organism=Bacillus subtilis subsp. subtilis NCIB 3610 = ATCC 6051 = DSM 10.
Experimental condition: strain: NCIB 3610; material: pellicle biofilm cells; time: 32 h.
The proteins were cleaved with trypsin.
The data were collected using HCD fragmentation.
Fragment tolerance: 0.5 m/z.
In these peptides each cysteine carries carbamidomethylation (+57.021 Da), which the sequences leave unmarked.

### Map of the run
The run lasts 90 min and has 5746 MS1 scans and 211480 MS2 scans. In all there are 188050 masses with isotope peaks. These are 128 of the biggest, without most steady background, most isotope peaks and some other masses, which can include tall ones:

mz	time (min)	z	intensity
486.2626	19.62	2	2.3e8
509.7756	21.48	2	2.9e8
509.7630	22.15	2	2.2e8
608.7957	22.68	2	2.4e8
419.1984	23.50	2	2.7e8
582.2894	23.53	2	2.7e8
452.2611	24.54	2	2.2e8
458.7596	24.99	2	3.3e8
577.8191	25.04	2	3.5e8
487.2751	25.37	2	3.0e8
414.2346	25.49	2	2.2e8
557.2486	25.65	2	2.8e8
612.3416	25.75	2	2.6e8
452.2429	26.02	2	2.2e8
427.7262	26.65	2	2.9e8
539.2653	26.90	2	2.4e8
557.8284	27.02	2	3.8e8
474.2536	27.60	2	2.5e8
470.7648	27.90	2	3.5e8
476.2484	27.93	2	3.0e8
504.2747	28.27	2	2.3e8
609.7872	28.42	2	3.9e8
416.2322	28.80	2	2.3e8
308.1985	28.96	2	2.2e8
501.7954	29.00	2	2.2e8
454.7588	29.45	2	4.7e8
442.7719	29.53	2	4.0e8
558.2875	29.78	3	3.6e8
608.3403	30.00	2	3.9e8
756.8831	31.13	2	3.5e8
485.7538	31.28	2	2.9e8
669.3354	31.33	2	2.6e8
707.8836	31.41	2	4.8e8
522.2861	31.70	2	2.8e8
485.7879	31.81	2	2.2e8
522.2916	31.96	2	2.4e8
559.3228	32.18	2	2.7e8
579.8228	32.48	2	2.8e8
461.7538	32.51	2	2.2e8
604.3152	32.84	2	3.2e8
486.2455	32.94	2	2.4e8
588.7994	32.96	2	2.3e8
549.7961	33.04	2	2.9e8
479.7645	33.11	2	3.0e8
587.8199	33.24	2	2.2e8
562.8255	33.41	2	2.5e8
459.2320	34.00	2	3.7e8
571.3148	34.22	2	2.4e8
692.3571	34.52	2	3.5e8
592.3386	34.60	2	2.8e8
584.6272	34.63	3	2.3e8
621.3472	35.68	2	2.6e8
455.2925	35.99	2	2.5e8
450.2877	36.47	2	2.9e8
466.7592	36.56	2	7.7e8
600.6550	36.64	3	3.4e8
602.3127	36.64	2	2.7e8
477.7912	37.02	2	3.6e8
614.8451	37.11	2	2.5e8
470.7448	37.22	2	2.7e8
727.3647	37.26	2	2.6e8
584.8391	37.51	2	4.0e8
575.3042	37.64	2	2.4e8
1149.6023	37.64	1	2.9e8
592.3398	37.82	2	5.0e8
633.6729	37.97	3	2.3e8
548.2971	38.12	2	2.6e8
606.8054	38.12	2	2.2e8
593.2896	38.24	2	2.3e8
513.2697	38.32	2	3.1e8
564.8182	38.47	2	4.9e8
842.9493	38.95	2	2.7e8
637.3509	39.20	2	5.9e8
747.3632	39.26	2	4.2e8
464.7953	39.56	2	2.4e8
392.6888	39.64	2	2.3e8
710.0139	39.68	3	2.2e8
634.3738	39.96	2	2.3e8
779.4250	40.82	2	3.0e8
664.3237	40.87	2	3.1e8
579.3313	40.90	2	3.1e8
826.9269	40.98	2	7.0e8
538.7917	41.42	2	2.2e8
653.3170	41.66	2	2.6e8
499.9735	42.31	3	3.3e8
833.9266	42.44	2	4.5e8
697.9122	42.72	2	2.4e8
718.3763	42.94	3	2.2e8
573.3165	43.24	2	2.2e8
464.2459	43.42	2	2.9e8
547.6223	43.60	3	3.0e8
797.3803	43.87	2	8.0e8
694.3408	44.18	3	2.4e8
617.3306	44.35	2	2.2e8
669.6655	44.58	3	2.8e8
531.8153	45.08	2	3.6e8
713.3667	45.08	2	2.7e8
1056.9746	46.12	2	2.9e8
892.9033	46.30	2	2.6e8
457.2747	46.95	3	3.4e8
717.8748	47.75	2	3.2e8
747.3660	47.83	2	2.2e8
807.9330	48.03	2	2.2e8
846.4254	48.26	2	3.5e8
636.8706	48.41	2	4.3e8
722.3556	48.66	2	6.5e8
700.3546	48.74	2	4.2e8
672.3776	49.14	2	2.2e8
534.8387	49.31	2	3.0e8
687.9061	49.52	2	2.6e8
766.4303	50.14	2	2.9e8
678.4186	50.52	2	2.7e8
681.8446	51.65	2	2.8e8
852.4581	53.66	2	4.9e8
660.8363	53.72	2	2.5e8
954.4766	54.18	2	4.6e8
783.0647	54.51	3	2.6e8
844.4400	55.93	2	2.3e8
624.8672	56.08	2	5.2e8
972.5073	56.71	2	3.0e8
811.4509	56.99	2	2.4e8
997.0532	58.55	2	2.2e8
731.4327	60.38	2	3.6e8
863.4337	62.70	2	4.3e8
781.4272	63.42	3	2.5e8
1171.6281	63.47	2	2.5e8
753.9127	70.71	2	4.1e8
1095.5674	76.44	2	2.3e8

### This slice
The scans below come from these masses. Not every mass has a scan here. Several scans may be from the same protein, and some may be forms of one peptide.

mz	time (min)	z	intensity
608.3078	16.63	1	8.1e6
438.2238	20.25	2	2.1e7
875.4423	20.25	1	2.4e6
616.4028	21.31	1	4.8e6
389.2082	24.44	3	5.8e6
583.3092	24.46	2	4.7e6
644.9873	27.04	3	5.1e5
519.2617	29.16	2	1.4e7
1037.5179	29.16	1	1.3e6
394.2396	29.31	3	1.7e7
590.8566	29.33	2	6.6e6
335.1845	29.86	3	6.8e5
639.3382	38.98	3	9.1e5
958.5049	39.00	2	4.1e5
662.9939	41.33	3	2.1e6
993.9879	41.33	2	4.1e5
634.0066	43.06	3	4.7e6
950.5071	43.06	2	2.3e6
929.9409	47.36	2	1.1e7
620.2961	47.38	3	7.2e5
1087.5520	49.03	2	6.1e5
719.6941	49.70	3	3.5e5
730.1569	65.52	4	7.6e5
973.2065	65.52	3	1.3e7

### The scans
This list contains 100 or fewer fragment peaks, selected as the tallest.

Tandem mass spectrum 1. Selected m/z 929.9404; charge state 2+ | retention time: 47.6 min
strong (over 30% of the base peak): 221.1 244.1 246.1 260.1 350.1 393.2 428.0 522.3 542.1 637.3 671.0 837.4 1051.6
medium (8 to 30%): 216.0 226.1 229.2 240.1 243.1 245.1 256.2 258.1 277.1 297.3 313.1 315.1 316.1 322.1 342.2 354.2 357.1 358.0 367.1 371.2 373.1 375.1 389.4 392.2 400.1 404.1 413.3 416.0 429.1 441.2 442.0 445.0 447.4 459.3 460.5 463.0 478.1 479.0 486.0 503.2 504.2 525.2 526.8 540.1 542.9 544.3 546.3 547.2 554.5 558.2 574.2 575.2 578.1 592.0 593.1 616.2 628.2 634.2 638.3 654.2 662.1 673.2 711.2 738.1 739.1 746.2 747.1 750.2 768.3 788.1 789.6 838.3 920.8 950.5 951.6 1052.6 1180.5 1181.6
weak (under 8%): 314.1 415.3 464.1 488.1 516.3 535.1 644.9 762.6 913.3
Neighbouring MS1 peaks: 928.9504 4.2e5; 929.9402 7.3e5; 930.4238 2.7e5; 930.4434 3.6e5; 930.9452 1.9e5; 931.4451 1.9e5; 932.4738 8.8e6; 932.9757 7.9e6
Rank 1: YGEQNSETISLDEFVK - 0.99
Protein: Threonine--tRNA ligase 1 (thrS, P18255)
Assigned peaks:
- 837.4: y7
- 522.3: y4
- 221.1: b2
- 1051.6: y9
- 393.2: y3
- 350.1: b3
- 637.3: y5
- 246.1: y2
- 838.3: y7 isotope
- 1180.5: y10
- 950.5: y8
- 478.1: b4
- 575.2: b5-NH3
- 1181.6: y10 isotope
- 1052.6: y9 isotope
- 920.8: parent-H2O^2
- 574.2: b5-H2O
- 662.1: b6-NH3
- 322.1: a3
- 638.3: y5 isotope
- 479.0: b4 isotope
- 951.6: y8 isotope

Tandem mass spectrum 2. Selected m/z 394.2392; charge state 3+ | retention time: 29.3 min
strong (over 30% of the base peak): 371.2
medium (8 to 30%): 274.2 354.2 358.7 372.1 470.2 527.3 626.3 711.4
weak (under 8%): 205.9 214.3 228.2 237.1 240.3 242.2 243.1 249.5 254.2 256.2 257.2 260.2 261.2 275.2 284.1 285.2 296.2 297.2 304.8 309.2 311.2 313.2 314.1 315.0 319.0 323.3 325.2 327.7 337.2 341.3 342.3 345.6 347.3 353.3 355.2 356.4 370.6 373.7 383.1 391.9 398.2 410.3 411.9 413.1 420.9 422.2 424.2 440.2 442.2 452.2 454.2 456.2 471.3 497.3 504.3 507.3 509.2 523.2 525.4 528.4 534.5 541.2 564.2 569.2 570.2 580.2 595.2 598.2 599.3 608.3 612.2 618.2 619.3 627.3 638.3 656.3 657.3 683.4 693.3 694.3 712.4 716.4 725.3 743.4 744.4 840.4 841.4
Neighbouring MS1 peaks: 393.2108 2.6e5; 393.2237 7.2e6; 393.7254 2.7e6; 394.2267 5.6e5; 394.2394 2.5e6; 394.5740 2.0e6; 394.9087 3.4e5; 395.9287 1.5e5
Rank 1: IKVPSEGVPVR - 0.99
Protein: SpoIVD-associated factor A (safA, O32062)
Assigned peaks:
- 371.2: y3
- 527.3: y5
- 711.4: b7
- 274.2: y2
- 470.2: y4
- 354.2: y3-NH3
- 420.9: y8^2
- 341.3: b3
- 840.4: y8
- 242.2: b2
- 256.2: y2-H2O
- 528.4: y5 isotope
- 712.4: b7 isotope
- 743.4: y7
- 656.3: y6
- 355.2: y3-NH3 isotope
- 323.3: b3-H2O
- 841.4: y8 isotope
- 471.3: y4 isotope
- 657.3: y6 isotope
- 744.4: y7 isotope

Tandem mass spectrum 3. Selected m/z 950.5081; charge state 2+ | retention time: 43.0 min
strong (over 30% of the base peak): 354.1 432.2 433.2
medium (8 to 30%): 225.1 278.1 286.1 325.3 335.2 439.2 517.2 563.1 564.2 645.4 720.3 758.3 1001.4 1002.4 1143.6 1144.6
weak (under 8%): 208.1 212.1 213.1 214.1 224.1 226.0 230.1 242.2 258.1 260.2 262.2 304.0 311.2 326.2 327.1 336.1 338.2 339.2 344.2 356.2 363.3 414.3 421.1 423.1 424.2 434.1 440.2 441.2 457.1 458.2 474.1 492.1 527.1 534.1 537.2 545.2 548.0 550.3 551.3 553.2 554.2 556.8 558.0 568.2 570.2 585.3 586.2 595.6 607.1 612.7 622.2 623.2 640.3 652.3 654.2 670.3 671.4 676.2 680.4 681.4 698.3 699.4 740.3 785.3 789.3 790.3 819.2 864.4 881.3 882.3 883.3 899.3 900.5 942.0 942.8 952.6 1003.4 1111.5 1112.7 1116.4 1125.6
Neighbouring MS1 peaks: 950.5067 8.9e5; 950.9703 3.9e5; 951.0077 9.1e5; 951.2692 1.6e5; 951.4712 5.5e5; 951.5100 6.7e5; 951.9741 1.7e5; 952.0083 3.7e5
Rank 1: KLNTQLSNPDLIMPGMK - 0.99
Protein: SpoIVD-associated factor A (safA, O32062)
Assigned peaks:
- 432.2: y4
- 433.2: y4 isotope
- 225.1: b2-NH3
- 563.1: y5
- 278.1: y2
- 439.2: b4-H2O
- 1001.4: y9
- 335.2: y3
- 457.1: b4
- 545.2: y5-H2O
- 899.3: b8
- 1111.5: b10
- 242.2: b2
- 698.3: b6
- 789.3: y7
- 785.3: b7
- 676.2: y6
- 356.2: b3
- 585.3: b5
- 568.2: b5-NH3
- 339.2: b3-NH3
- 681.4: b6-NH3
- 338.2: b3-H2O
- 680.4: b6-H2O
- 224.1: b2-H2O
- 790.3: y7 isotope

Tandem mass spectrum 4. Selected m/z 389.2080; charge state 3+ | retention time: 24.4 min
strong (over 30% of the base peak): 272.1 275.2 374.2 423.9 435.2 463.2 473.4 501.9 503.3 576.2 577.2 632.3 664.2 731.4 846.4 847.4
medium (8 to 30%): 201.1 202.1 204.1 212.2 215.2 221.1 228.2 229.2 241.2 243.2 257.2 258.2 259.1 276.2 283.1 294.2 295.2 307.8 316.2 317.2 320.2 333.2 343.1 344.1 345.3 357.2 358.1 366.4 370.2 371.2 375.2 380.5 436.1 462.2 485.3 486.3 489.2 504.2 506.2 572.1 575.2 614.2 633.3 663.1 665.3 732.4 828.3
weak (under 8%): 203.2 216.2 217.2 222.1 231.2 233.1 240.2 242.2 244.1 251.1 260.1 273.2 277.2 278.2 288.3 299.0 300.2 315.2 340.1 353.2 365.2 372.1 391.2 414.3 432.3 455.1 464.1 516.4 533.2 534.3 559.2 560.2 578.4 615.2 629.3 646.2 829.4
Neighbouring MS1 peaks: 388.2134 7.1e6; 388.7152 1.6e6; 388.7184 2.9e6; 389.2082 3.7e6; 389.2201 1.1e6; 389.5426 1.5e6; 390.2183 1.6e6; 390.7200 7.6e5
Rank 1: YGVDVEEVKK - 0.99
Protein: SpoIVD-associated factor A (safA, O32062)
Assigned peaks:
- 846.4: y7
- 632.3: y5
- 275.2: y2
- 473.4: y8^2
- 847.4: y7 isotope
- 731.4: y6
- 503.3: y4
- 374.2: y3
- 423.9: y7^2
- 435.2: b4
- 501.9: y9^2
- 221.1: b2
- 366.4: y6^2
- 633.3: y5 isotope
- 485.3: y4-H2O
- 504.2: y4 isotope
- 732.4: y6 isotope
- 320.2: b3
- 375.2: y3 isotope
- 436.1: b4 isotope
- 534.3: b5

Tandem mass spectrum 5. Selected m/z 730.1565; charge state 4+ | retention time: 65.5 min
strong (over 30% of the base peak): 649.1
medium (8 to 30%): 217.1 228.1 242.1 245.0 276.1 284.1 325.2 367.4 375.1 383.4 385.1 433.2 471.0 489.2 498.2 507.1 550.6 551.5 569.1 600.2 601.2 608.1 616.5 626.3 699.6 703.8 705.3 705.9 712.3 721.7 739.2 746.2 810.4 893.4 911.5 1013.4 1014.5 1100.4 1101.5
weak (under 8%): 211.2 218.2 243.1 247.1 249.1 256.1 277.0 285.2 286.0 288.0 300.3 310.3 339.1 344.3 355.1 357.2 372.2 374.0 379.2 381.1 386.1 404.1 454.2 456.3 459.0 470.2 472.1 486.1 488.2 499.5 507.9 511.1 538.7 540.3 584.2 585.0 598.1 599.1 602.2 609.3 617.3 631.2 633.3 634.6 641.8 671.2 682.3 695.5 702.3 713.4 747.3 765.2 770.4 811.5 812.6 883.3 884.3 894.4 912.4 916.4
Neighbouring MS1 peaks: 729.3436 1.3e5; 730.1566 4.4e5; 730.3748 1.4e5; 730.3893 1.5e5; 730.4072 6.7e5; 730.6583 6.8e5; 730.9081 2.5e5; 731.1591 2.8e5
Rank 1: GALPTWLAPVQFQVIPVSPAVHLDYAK - 0.99
Protein: Threonine--tRNA ligase 1 (thrS, P18255)
Assigned peaks:
- 649.1: y12^2
- 600.2: y11^2
- 1013.4: y9
- 1100.4: y10
- 705.3: y13^2 or b13^2
- 1101.5: y10 isotope
- 810.4: b8
- 242.1: b3
- 507.1: y9^2
- 746.2: y6
- 626.3: b6
- 739.2: b7
- 609.3: y5
- 916.4: y8
- 381.1: y3
- 339.1: b4

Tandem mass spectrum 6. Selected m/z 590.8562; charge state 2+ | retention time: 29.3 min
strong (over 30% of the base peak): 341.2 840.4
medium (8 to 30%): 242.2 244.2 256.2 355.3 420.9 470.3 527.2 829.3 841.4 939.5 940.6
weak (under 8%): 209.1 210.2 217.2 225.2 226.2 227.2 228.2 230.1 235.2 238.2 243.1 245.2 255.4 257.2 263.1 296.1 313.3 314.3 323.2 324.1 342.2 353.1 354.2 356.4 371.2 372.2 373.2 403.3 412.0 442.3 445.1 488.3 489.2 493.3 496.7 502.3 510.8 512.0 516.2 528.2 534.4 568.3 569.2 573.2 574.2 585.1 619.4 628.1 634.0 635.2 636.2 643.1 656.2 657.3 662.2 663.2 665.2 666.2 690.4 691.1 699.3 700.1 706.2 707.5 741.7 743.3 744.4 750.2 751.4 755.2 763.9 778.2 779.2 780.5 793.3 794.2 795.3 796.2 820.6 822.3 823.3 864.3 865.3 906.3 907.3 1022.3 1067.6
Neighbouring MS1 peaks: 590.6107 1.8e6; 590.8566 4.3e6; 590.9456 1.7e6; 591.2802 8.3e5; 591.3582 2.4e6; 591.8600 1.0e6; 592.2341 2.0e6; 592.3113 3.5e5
Same neutral mass as scan 2, in a different charge state and at about the same time. The peaks in common include that scan's b2, b3, y3, y5, y7, y8 and y8^2.
Rank 1: IKVPSEGVPVR - 0.99
Protein: SpoIVD-associated factor A (safA, O32062)
Assigned peaks:
- 840.4: y8
- 341.2: b3
- 256.2: y2-H2O
- 841.4: y8 isotope
- 242.2: b2
- 939.5: y9
- 420.9: y8^2
- 470.3: y4 or y9^2
- 527.2: y5
- 940.6: y9 isotope
- 323.2: b3-H2O
- 743.3: y7
- 371.2: y3
- 354.2: y3-NH3
- 534.4: y10^2
- 528.2: y5 isotope
- 372.2: y3 isotope
- 744.4: y7 isotope

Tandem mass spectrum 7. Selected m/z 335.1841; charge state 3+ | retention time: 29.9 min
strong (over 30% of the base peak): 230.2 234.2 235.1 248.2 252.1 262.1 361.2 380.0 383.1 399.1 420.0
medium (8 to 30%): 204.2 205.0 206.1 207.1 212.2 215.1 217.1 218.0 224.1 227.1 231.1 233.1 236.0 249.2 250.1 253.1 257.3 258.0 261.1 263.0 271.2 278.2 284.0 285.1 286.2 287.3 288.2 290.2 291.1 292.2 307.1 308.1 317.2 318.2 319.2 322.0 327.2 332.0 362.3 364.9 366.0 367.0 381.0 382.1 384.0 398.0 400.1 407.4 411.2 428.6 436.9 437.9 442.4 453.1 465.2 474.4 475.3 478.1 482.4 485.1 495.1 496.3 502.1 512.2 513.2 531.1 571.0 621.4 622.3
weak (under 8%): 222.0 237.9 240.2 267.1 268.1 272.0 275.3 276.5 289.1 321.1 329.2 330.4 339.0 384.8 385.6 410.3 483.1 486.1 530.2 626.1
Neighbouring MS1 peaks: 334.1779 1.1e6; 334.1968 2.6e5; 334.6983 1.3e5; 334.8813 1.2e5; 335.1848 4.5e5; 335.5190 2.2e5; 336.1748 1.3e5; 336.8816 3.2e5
Rank 1: MNHFLLTK - 0.95
Protein: Uncharacterized protein YydC (yydC, Q45599)
Assigned peaks:
- 248.2: y2
- 361.2: y3
- 383.1: b3
- 380.0: y6^2
- 474.4: y4
- 621.4: y5
- 436.9: y7^2
- 622.3: y5 isotope
- 475.3: y4 isotope
- 237.9: y4^2
- 530.2: b4

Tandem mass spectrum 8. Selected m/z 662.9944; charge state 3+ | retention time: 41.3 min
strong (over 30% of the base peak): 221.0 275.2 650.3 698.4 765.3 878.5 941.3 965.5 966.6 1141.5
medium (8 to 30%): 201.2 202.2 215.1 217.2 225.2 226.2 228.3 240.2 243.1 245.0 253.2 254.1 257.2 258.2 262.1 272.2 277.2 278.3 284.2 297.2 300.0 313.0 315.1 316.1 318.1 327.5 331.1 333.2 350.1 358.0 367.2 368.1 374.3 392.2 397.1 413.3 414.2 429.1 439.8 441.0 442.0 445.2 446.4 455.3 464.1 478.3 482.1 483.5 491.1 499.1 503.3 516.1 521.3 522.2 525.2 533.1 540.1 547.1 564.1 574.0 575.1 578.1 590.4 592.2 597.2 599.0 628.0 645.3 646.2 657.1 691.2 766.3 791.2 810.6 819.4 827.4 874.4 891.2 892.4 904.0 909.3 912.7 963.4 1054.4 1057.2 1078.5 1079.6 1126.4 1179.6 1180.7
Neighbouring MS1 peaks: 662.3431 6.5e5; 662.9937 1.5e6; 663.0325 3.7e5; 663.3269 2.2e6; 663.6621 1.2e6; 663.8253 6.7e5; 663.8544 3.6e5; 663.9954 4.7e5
Relative to scan 1, this peptide measures about 128.10 Da heavier. Shared peaks include that scan's b2 and b3. Shifted by that mass: scan 1's y2 to 374.3 (y3 here), y3 to 521.3 (y4 here), y4 to 650.3 (y5 here), y5 to 765.3 (y6 here), y7 to 965.5 (y8 here).
Rank 1: YGEQNSETISLDEFVKK - 0.99
Protein: Threonine--tRNA ligase 1 (thrS, P18255)
Assigned peaks:
- 965.5: y8
- 765.3: y6
- 966.6: y8 isotope
- 221.0: b2
- 275.2: y2
- 650.3: y5
- 878.5: y7
- 698.4: y12^2
- 1078.5: y9
- 1179.6: y10
- 521.3: y4
- 483.5: y8^2
- 592.2: b5
- 374.3: y3
- 258.2: y2-NH3
- 350.1: b3
- 766.3: y6 isotope
- 1180.7: y10 isotope
- 909.3: b8
- 1079.6: y9 isotope
- 257.2: y2-H2O
- 819.4: y14^2
- 590.4: y10^2
- 455.3: b8^2

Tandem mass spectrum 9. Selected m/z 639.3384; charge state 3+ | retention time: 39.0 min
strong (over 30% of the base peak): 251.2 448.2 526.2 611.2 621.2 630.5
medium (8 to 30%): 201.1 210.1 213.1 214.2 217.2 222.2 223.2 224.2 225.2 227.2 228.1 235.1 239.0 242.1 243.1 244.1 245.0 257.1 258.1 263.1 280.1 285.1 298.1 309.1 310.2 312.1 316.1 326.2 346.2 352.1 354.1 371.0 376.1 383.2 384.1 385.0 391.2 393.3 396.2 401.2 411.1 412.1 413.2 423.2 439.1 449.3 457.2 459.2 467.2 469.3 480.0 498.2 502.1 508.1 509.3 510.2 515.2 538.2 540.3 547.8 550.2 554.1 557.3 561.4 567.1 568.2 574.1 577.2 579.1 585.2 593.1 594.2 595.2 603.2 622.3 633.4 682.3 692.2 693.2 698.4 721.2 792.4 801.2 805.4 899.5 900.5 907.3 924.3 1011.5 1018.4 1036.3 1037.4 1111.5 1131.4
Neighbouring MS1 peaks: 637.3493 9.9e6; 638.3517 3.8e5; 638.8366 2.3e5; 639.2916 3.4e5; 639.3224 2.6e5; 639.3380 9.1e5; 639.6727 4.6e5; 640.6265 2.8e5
Against scan 3, this peptide measures about 15.99 Da heavier. Recurring here: that scan's b2, b4, b5, b6, b8 and b10. Moved by the same mass: scan 3's y4 to 448.2, y5 to 579.1, y6 to 692.2, y7 to 805.4.
Rank 1: KLNTQLSNPDLIMPGM[Oxidation]K - 0.95
Protein: SpoIVD-associated factor A (safA, O32062)
Assigned peaks:
- 448.2: y4
- 579.1: y5
- 899.5: b8
- 509.3: y9^2
- 692.2: y6
- 242.1: b2
- 698.4: b6
- 449.3: y4 isotope
- 585.2: b5
- 1111.5: b10
- 457.2: b4
- 900.5: b8 isotope
- 805.4: y7
- 1131.4: y10
- 693.2: y6 isotope

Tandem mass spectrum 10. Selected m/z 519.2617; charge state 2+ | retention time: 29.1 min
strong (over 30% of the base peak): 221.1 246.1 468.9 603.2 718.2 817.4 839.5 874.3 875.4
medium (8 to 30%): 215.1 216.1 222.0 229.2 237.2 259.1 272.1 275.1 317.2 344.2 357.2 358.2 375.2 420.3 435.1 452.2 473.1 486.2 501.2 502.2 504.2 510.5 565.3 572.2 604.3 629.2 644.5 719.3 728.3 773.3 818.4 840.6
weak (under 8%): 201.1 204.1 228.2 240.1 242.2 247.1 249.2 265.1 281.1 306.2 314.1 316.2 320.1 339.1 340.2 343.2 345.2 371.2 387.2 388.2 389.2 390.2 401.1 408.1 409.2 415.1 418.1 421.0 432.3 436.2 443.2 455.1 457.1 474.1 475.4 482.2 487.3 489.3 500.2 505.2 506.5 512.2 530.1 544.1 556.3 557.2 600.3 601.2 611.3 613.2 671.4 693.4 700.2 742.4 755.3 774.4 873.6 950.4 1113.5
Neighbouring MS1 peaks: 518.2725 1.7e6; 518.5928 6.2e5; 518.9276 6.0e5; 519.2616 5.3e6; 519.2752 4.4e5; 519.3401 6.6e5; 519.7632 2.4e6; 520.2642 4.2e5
Compared with scan 4, this peptide measures about 128.09 Da lighter. Shared peaks include that scan's b2, b3 and b4. Moved by the same mass: that scan's y3 to 246.1 (y2 here), y4 to 375.2 (y3 here), y5 to 504.2 (y4 here), y6 to 603.2 (y5 here), y7 to 718.2 (y6 here).
Rank 1: YGVDVEEVK - 0.99
Protein: SpoIVD-associated factor A (safA, O32062)
Assigned peaks:
- 874.3: y8
- 718.2: y6
- 221.1: b2
- 603.2: y5
- 817.4: y7
- 875.4: y8 isotope
- 246.1: y2
- 504.2: y4
- 719.3: y6 isotope
- 358.2: y3-NH3
- 375.2: y3
- 357.2: y3-H2O
- 818.4: y7 isotope
- 510.5: parent-H2O^2
- 435.1: b4
- 486.2: y4-H2O
- 604.3: y5 isotope
- 320.1: b3
- 505.2: y4 isotope
- 436.2: b4 isotope
- 487.3: y4-H2O isotope

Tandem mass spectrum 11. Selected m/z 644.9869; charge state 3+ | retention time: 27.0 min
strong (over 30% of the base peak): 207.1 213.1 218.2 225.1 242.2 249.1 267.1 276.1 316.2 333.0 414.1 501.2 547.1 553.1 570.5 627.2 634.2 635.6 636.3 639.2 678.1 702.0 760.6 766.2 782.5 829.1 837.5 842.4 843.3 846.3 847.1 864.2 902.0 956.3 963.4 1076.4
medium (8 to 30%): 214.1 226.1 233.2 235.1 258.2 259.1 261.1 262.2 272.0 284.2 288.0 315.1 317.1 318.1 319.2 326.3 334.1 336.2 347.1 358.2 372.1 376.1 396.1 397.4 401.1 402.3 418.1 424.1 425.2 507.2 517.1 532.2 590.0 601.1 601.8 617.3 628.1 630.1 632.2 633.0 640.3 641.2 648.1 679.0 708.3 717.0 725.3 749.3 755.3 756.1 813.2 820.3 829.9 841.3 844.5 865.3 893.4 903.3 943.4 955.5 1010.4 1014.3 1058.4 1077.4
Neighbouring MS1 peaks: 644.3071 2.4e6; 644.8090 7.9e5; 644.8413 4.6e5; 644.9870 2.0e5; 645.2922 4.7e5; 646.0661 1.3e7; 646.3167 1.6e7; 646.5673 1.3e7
Rank 1: LQCEGLRVEVDSRDEK - 0.99
Protein: Threonine--tRNA ligase 1 (thrS, P18255)
Assigned peaks:
- 846.3: y14^2
- 1076.4: y9
- 634.2: y5
- 547.1: y4
- 242.2: b2
- 702.0: y12^2
- 276.1: y2
- 639.2: parent-H2O^3
- 956.3: b8
- 766.2: y13^2
- 749.3: y6
- 1077.4: y9 isotope
- 617.3: y10^2 or y5-NH3

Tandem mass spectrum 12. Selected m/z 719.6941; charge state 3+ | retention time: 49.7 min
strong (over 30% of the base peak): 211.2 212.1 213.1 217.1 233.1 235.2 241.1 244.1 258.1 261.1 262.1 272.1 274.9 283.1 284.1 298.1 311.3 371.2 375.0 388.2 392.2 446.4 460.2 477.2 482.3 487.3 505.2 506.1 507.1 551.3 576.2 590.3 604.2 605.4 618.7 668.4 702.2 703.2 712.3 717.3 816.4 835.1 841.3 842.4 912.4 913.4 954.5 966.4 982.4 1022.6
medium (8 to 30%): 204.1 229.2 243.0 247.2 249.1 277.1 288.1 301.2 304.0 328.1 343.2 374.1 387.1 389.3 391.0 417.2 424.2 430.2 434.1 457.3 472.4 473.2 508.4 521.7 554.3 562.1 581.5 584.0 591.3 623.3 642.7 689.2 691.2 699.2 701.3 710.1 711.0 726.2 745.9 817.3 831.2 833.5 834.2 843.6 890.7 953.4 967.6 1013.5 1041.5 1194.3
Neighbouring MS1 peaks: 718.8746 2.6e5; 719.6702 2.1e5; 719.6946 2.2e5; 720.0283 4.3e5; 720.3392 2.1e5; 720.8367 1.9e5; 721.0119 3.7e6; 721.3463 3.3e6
Rank 1: IPYMLVVGDQEAEN[Ammonia-loss]GAVNVR - 0.70
Protein: Threonine--tRNA ligase 1 (thrS, P18255), if the peptide is right
Assigned peaks:
- 912.4: y9
- 841.3: y8
- 712.3: y7
- 1022.6: y19^2
- 211.2: b2
- 505.2: b4
- 487.3: y4
- 388.2: y3
- 816.4: b7
- 913.4: y9 isotope
- 842.4: y8 isotope
- 623.3: b11^2
- 642.7: y12^2
- 1041.5: y10
- 521.7: y10^2
- 374.1: b3

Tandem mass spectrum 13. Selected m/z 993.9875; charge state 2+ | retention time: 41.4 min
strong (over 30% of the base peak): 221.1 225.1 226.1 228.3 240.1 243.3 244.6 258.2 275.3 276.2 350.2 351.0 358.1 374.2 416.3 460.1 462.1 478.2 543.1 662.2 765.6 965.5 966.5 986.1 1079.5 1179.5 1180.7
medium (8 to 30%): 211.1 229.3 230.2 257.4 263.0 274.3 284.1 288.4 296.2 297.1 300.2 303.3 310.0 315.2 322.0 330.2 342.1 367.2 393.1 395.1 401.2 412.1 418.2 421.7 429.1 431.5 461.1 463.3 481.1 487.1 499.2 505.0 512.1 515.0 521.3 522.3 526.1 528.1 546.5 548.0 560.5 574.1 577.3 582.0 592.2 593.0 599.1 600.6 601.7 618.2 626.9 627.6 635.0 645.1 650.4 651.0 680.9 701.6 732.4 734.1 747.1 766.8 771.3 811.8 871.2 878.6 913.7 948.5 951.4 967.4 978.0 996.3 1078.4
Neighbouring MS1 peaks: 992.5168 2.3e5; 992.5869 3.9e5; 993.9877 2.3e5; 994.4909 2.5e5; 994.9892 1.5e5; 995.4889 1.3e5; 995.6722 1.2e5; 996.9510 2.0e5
Same neutral mass as scan 8, in a different charge state and at about the same time. Shared peaks include that scan's y2, y3, y4, y5, y6, y7, y8 and y10.
Rank 1: YGEQNSETISLDEFVKK - 0.99
Protein: Threonine--tRNA ligase 1 (thrS, P18255)
Assigned peaks:
- 275.3: y2
- 478.2: b4
- 221.1: b2
- 1179.5: y10
- 374.2: y3
- 662.2: b6-NH3
- 350.2: b3
- 460.1: b4-H2O
- 765.6: y6
- 965.5: y8
- 878.6: y7
- 521.3: y4
- 592.2: b5
- 322.0: a3
- 650.4: y5

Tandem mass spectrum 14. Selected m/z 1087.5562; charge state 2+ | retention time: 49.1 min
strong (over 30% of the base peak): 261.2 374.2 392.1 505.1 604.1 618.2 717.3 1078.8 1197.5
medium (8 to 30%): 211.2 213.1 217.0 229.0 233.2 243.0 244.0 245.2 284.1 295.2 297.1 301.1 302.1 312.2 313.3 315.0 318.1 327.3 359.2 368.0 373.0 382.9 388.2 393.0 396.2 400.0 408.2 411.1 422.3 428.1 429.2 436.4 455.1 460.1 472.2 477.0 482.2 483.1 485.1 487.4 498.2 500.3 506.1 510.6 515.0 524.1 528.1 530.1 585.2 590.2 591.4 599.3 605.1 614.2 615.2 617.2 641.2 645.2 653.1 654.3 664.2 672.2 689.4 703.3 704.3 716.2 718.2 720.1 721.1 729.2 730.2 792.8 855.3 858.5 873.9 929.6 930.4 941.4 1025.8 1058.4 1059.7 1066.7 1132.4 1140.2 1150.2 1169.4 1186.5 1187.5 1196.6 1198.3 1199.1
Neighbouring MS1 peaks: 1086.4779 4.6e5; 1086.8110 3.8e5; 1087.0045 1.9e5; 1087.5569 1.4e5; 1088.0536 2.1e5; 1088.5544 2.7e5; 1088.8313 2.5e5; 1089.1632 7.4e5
Rank 1: IPYMLVVGDQEAENGAVNVR - 0.99
Protein: Threonine--tRNA ligase 1 (thrS, P18255)
Assigned peaks:
- 505.1: b4
- 1078.8: parent-H2O^2
- 374.2: b3
- 717.3: b6
- 618.2: b5
- 1186.5: y11
- 615.2: y6
- 211.2: b2
- 388.2: y3
- 929.6: y9
- 506.1: b4 isotope
- 689.4: a6
- 1058.4: y10
- 858.5: y8
- 718.2: b6 isotope
- 487.4: y4
- 1187.5: y11 isotope

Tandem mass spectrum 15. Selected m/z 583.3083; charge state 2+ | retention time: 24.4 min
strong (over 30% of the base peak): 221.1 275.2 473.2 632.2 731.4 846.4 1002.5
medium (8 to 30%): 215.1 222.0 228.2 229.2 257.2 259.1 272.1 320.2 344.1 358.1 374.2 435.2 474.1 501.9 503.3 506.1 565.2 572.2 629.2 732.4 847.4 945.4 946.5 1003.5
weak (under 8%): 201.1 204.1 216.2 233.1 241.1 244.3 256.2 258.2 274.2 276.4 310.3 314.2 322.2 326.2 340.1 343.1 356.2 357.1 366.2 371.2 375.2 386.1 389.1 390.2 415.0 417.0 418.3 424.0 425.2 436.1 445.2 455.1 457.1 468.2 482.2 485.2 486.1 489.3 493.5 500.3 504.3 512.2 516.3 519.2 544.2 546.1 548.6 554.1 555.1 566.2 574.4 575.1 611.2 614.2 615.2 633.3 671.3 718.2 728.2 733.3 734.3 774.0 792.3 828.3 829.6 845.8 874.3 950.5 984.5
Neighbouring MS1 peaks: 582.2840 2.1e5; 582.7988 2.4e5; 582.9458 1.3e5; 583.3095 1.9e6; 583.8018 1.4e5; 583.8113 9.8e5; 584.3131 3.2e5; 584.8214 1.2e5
The same neutral mass as scan 4, in a different charge state and at about the same time. Shared peaks include scan 4's y2, y3, y4, y5, y6, y7, y8^2 and y9^2.
Rank 1: YGVDVEEVKK - 0.99
Protein: SpoIVD-associated factor A (safA, O32062)
Assigned peaks:
- 846.4: y7
- 221.1: b2
- 1002.5: y9
- 275.2: y2
- 473.2: y8^2
- 731.4: y6
- 632.2: y5
- 945.4: y8
- 374.2: y3
- 1003.5: y9 isotope
- 435.2: b4
- 847.4: y7 isotope
- 503.3: y4
- 501.9: y9^2
- 320.2: b3
- 257.2: y2-H2O
- 946.5: y8 isotope
- 732.4: y6 isotope
- 633.3: y5 isotope
- 436.1: b4 isotope
- 504.3: y4 isotope
- 375.2: y3 isotope
- 356.2: y3-H2O
- 984.5: y9-H2O
- 792.3: b7
- 516.3: b5-H2O
- 417.0: b4-H2O

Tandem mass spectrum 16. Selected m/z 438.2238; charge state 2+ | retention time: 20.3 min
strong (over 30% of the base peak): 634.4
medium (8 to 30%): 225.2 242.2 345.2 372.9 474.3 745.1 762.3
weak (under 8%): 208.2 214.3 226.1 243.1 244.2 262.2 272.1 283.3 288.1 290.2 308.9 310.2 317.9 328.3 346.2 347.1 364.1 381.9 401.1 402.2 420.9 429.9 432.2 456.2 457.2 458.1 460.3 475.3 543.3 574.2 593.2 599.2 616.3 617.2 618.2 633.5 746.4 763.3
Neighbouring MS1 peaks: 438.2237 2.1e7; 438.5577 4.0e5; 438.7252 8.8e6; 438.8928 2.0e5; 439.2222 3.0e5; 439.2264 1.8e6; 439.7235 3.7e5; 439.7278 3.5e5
Rank 1: LQCEGLR - 0.99
Protein: Threonine--tRNA ligase 1 (thrS, P18255)
Assigned peaks:
- 634.4: y5
- 372.9: y6-H2O^2
- 762.3: y6
- 345.2: y3
- 242.2: b2
- 474.3: y4
- 225.2: b2-NH3
- 617.2: y5-NH3
- 381.9: y6^2
- 763.3: y6 isotope
- 456.2: y4-H2O
- 328.3: y3-NH3
- 288.1: y2
- 475.3: y4 isotope
- 457.2: y4-H2O isotope
- 618.2: y5-NH3 isotope

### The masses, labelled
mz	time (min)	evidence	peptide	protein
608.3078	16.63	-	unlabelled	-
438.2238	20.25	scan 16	LQCEGLR	thrS
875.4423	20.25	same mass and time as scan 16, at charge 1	LQCEGLR	thrS
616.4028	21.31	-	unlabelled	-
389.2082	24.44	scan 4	YGVDVEEVKK	safA
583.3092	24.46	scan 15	YGVDVEEVKK	safA
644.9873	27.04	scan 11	LQCEGLRVEVDSRDEK	thrS
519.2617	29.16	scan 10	YGVDVEEVK	safA
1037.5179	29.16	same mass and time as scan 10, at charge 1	YGVDVEEVK	safA
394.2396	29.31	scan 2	IKVPSEGVPVR	safA
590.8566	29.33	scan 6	IKVPSEGVPVR	safA
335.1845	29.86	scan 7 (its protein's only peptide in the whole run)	MNHFLLTK	yydC (rests on one peptide)
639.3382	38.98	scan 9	KLNTQLSNPDLIMPGM[Oxidation]K	safA
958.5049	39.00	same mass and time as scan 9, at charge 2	KLNTQLSNPDLIMPGM[Oxidation]K	safA
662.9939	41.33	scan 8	YGEQNSETISLDEFVKK	thrS
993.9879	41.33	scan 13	YGEQNSETISLDEFVKK	thrS
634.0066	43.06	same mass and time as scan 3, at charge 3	KLNTQLSNPDLIMPGMK	safA
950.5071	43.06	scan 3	KLNTQLSNPDLIMPGMK	safA
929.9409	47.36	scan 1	YGEQNSETISLDEFVK	thrS
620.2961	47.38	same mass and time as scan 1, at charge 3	YGEQNSETISLDEFVK	thrS
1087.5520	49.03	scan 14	IPYMLVVGDQEAENGAVNVR	thrS
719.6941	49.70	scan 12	IPYMLVVGDQEAEN[Ammonia-loss]GAVNVR (uncertain)	thrS, if the peptide is right
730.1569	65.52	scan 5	GALPTWLAPVQFQVIPVSPAVHLDYAK	thrS
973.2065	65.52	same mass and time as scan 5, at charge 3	GALPTWLAPVQFQVIPVSPAVHLDYAK	thrS

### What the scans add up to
- Scans 1, 5, 8, 11, 13, 14 and 16: 6 peptides of Threonine--tRNA ligase 1 (thrS, P18255). These scans cover residues 539-565, 571-586, 599-618 and 620-636 of its 643 residues. Scan 12 may belong here too.
- Scans 2, 3, 4, 6, 9, 10 and 15: 4 peptides of SpoIVD-associated factor A (safA, O32062). These scans cover residues 19-55 of its 387 residues.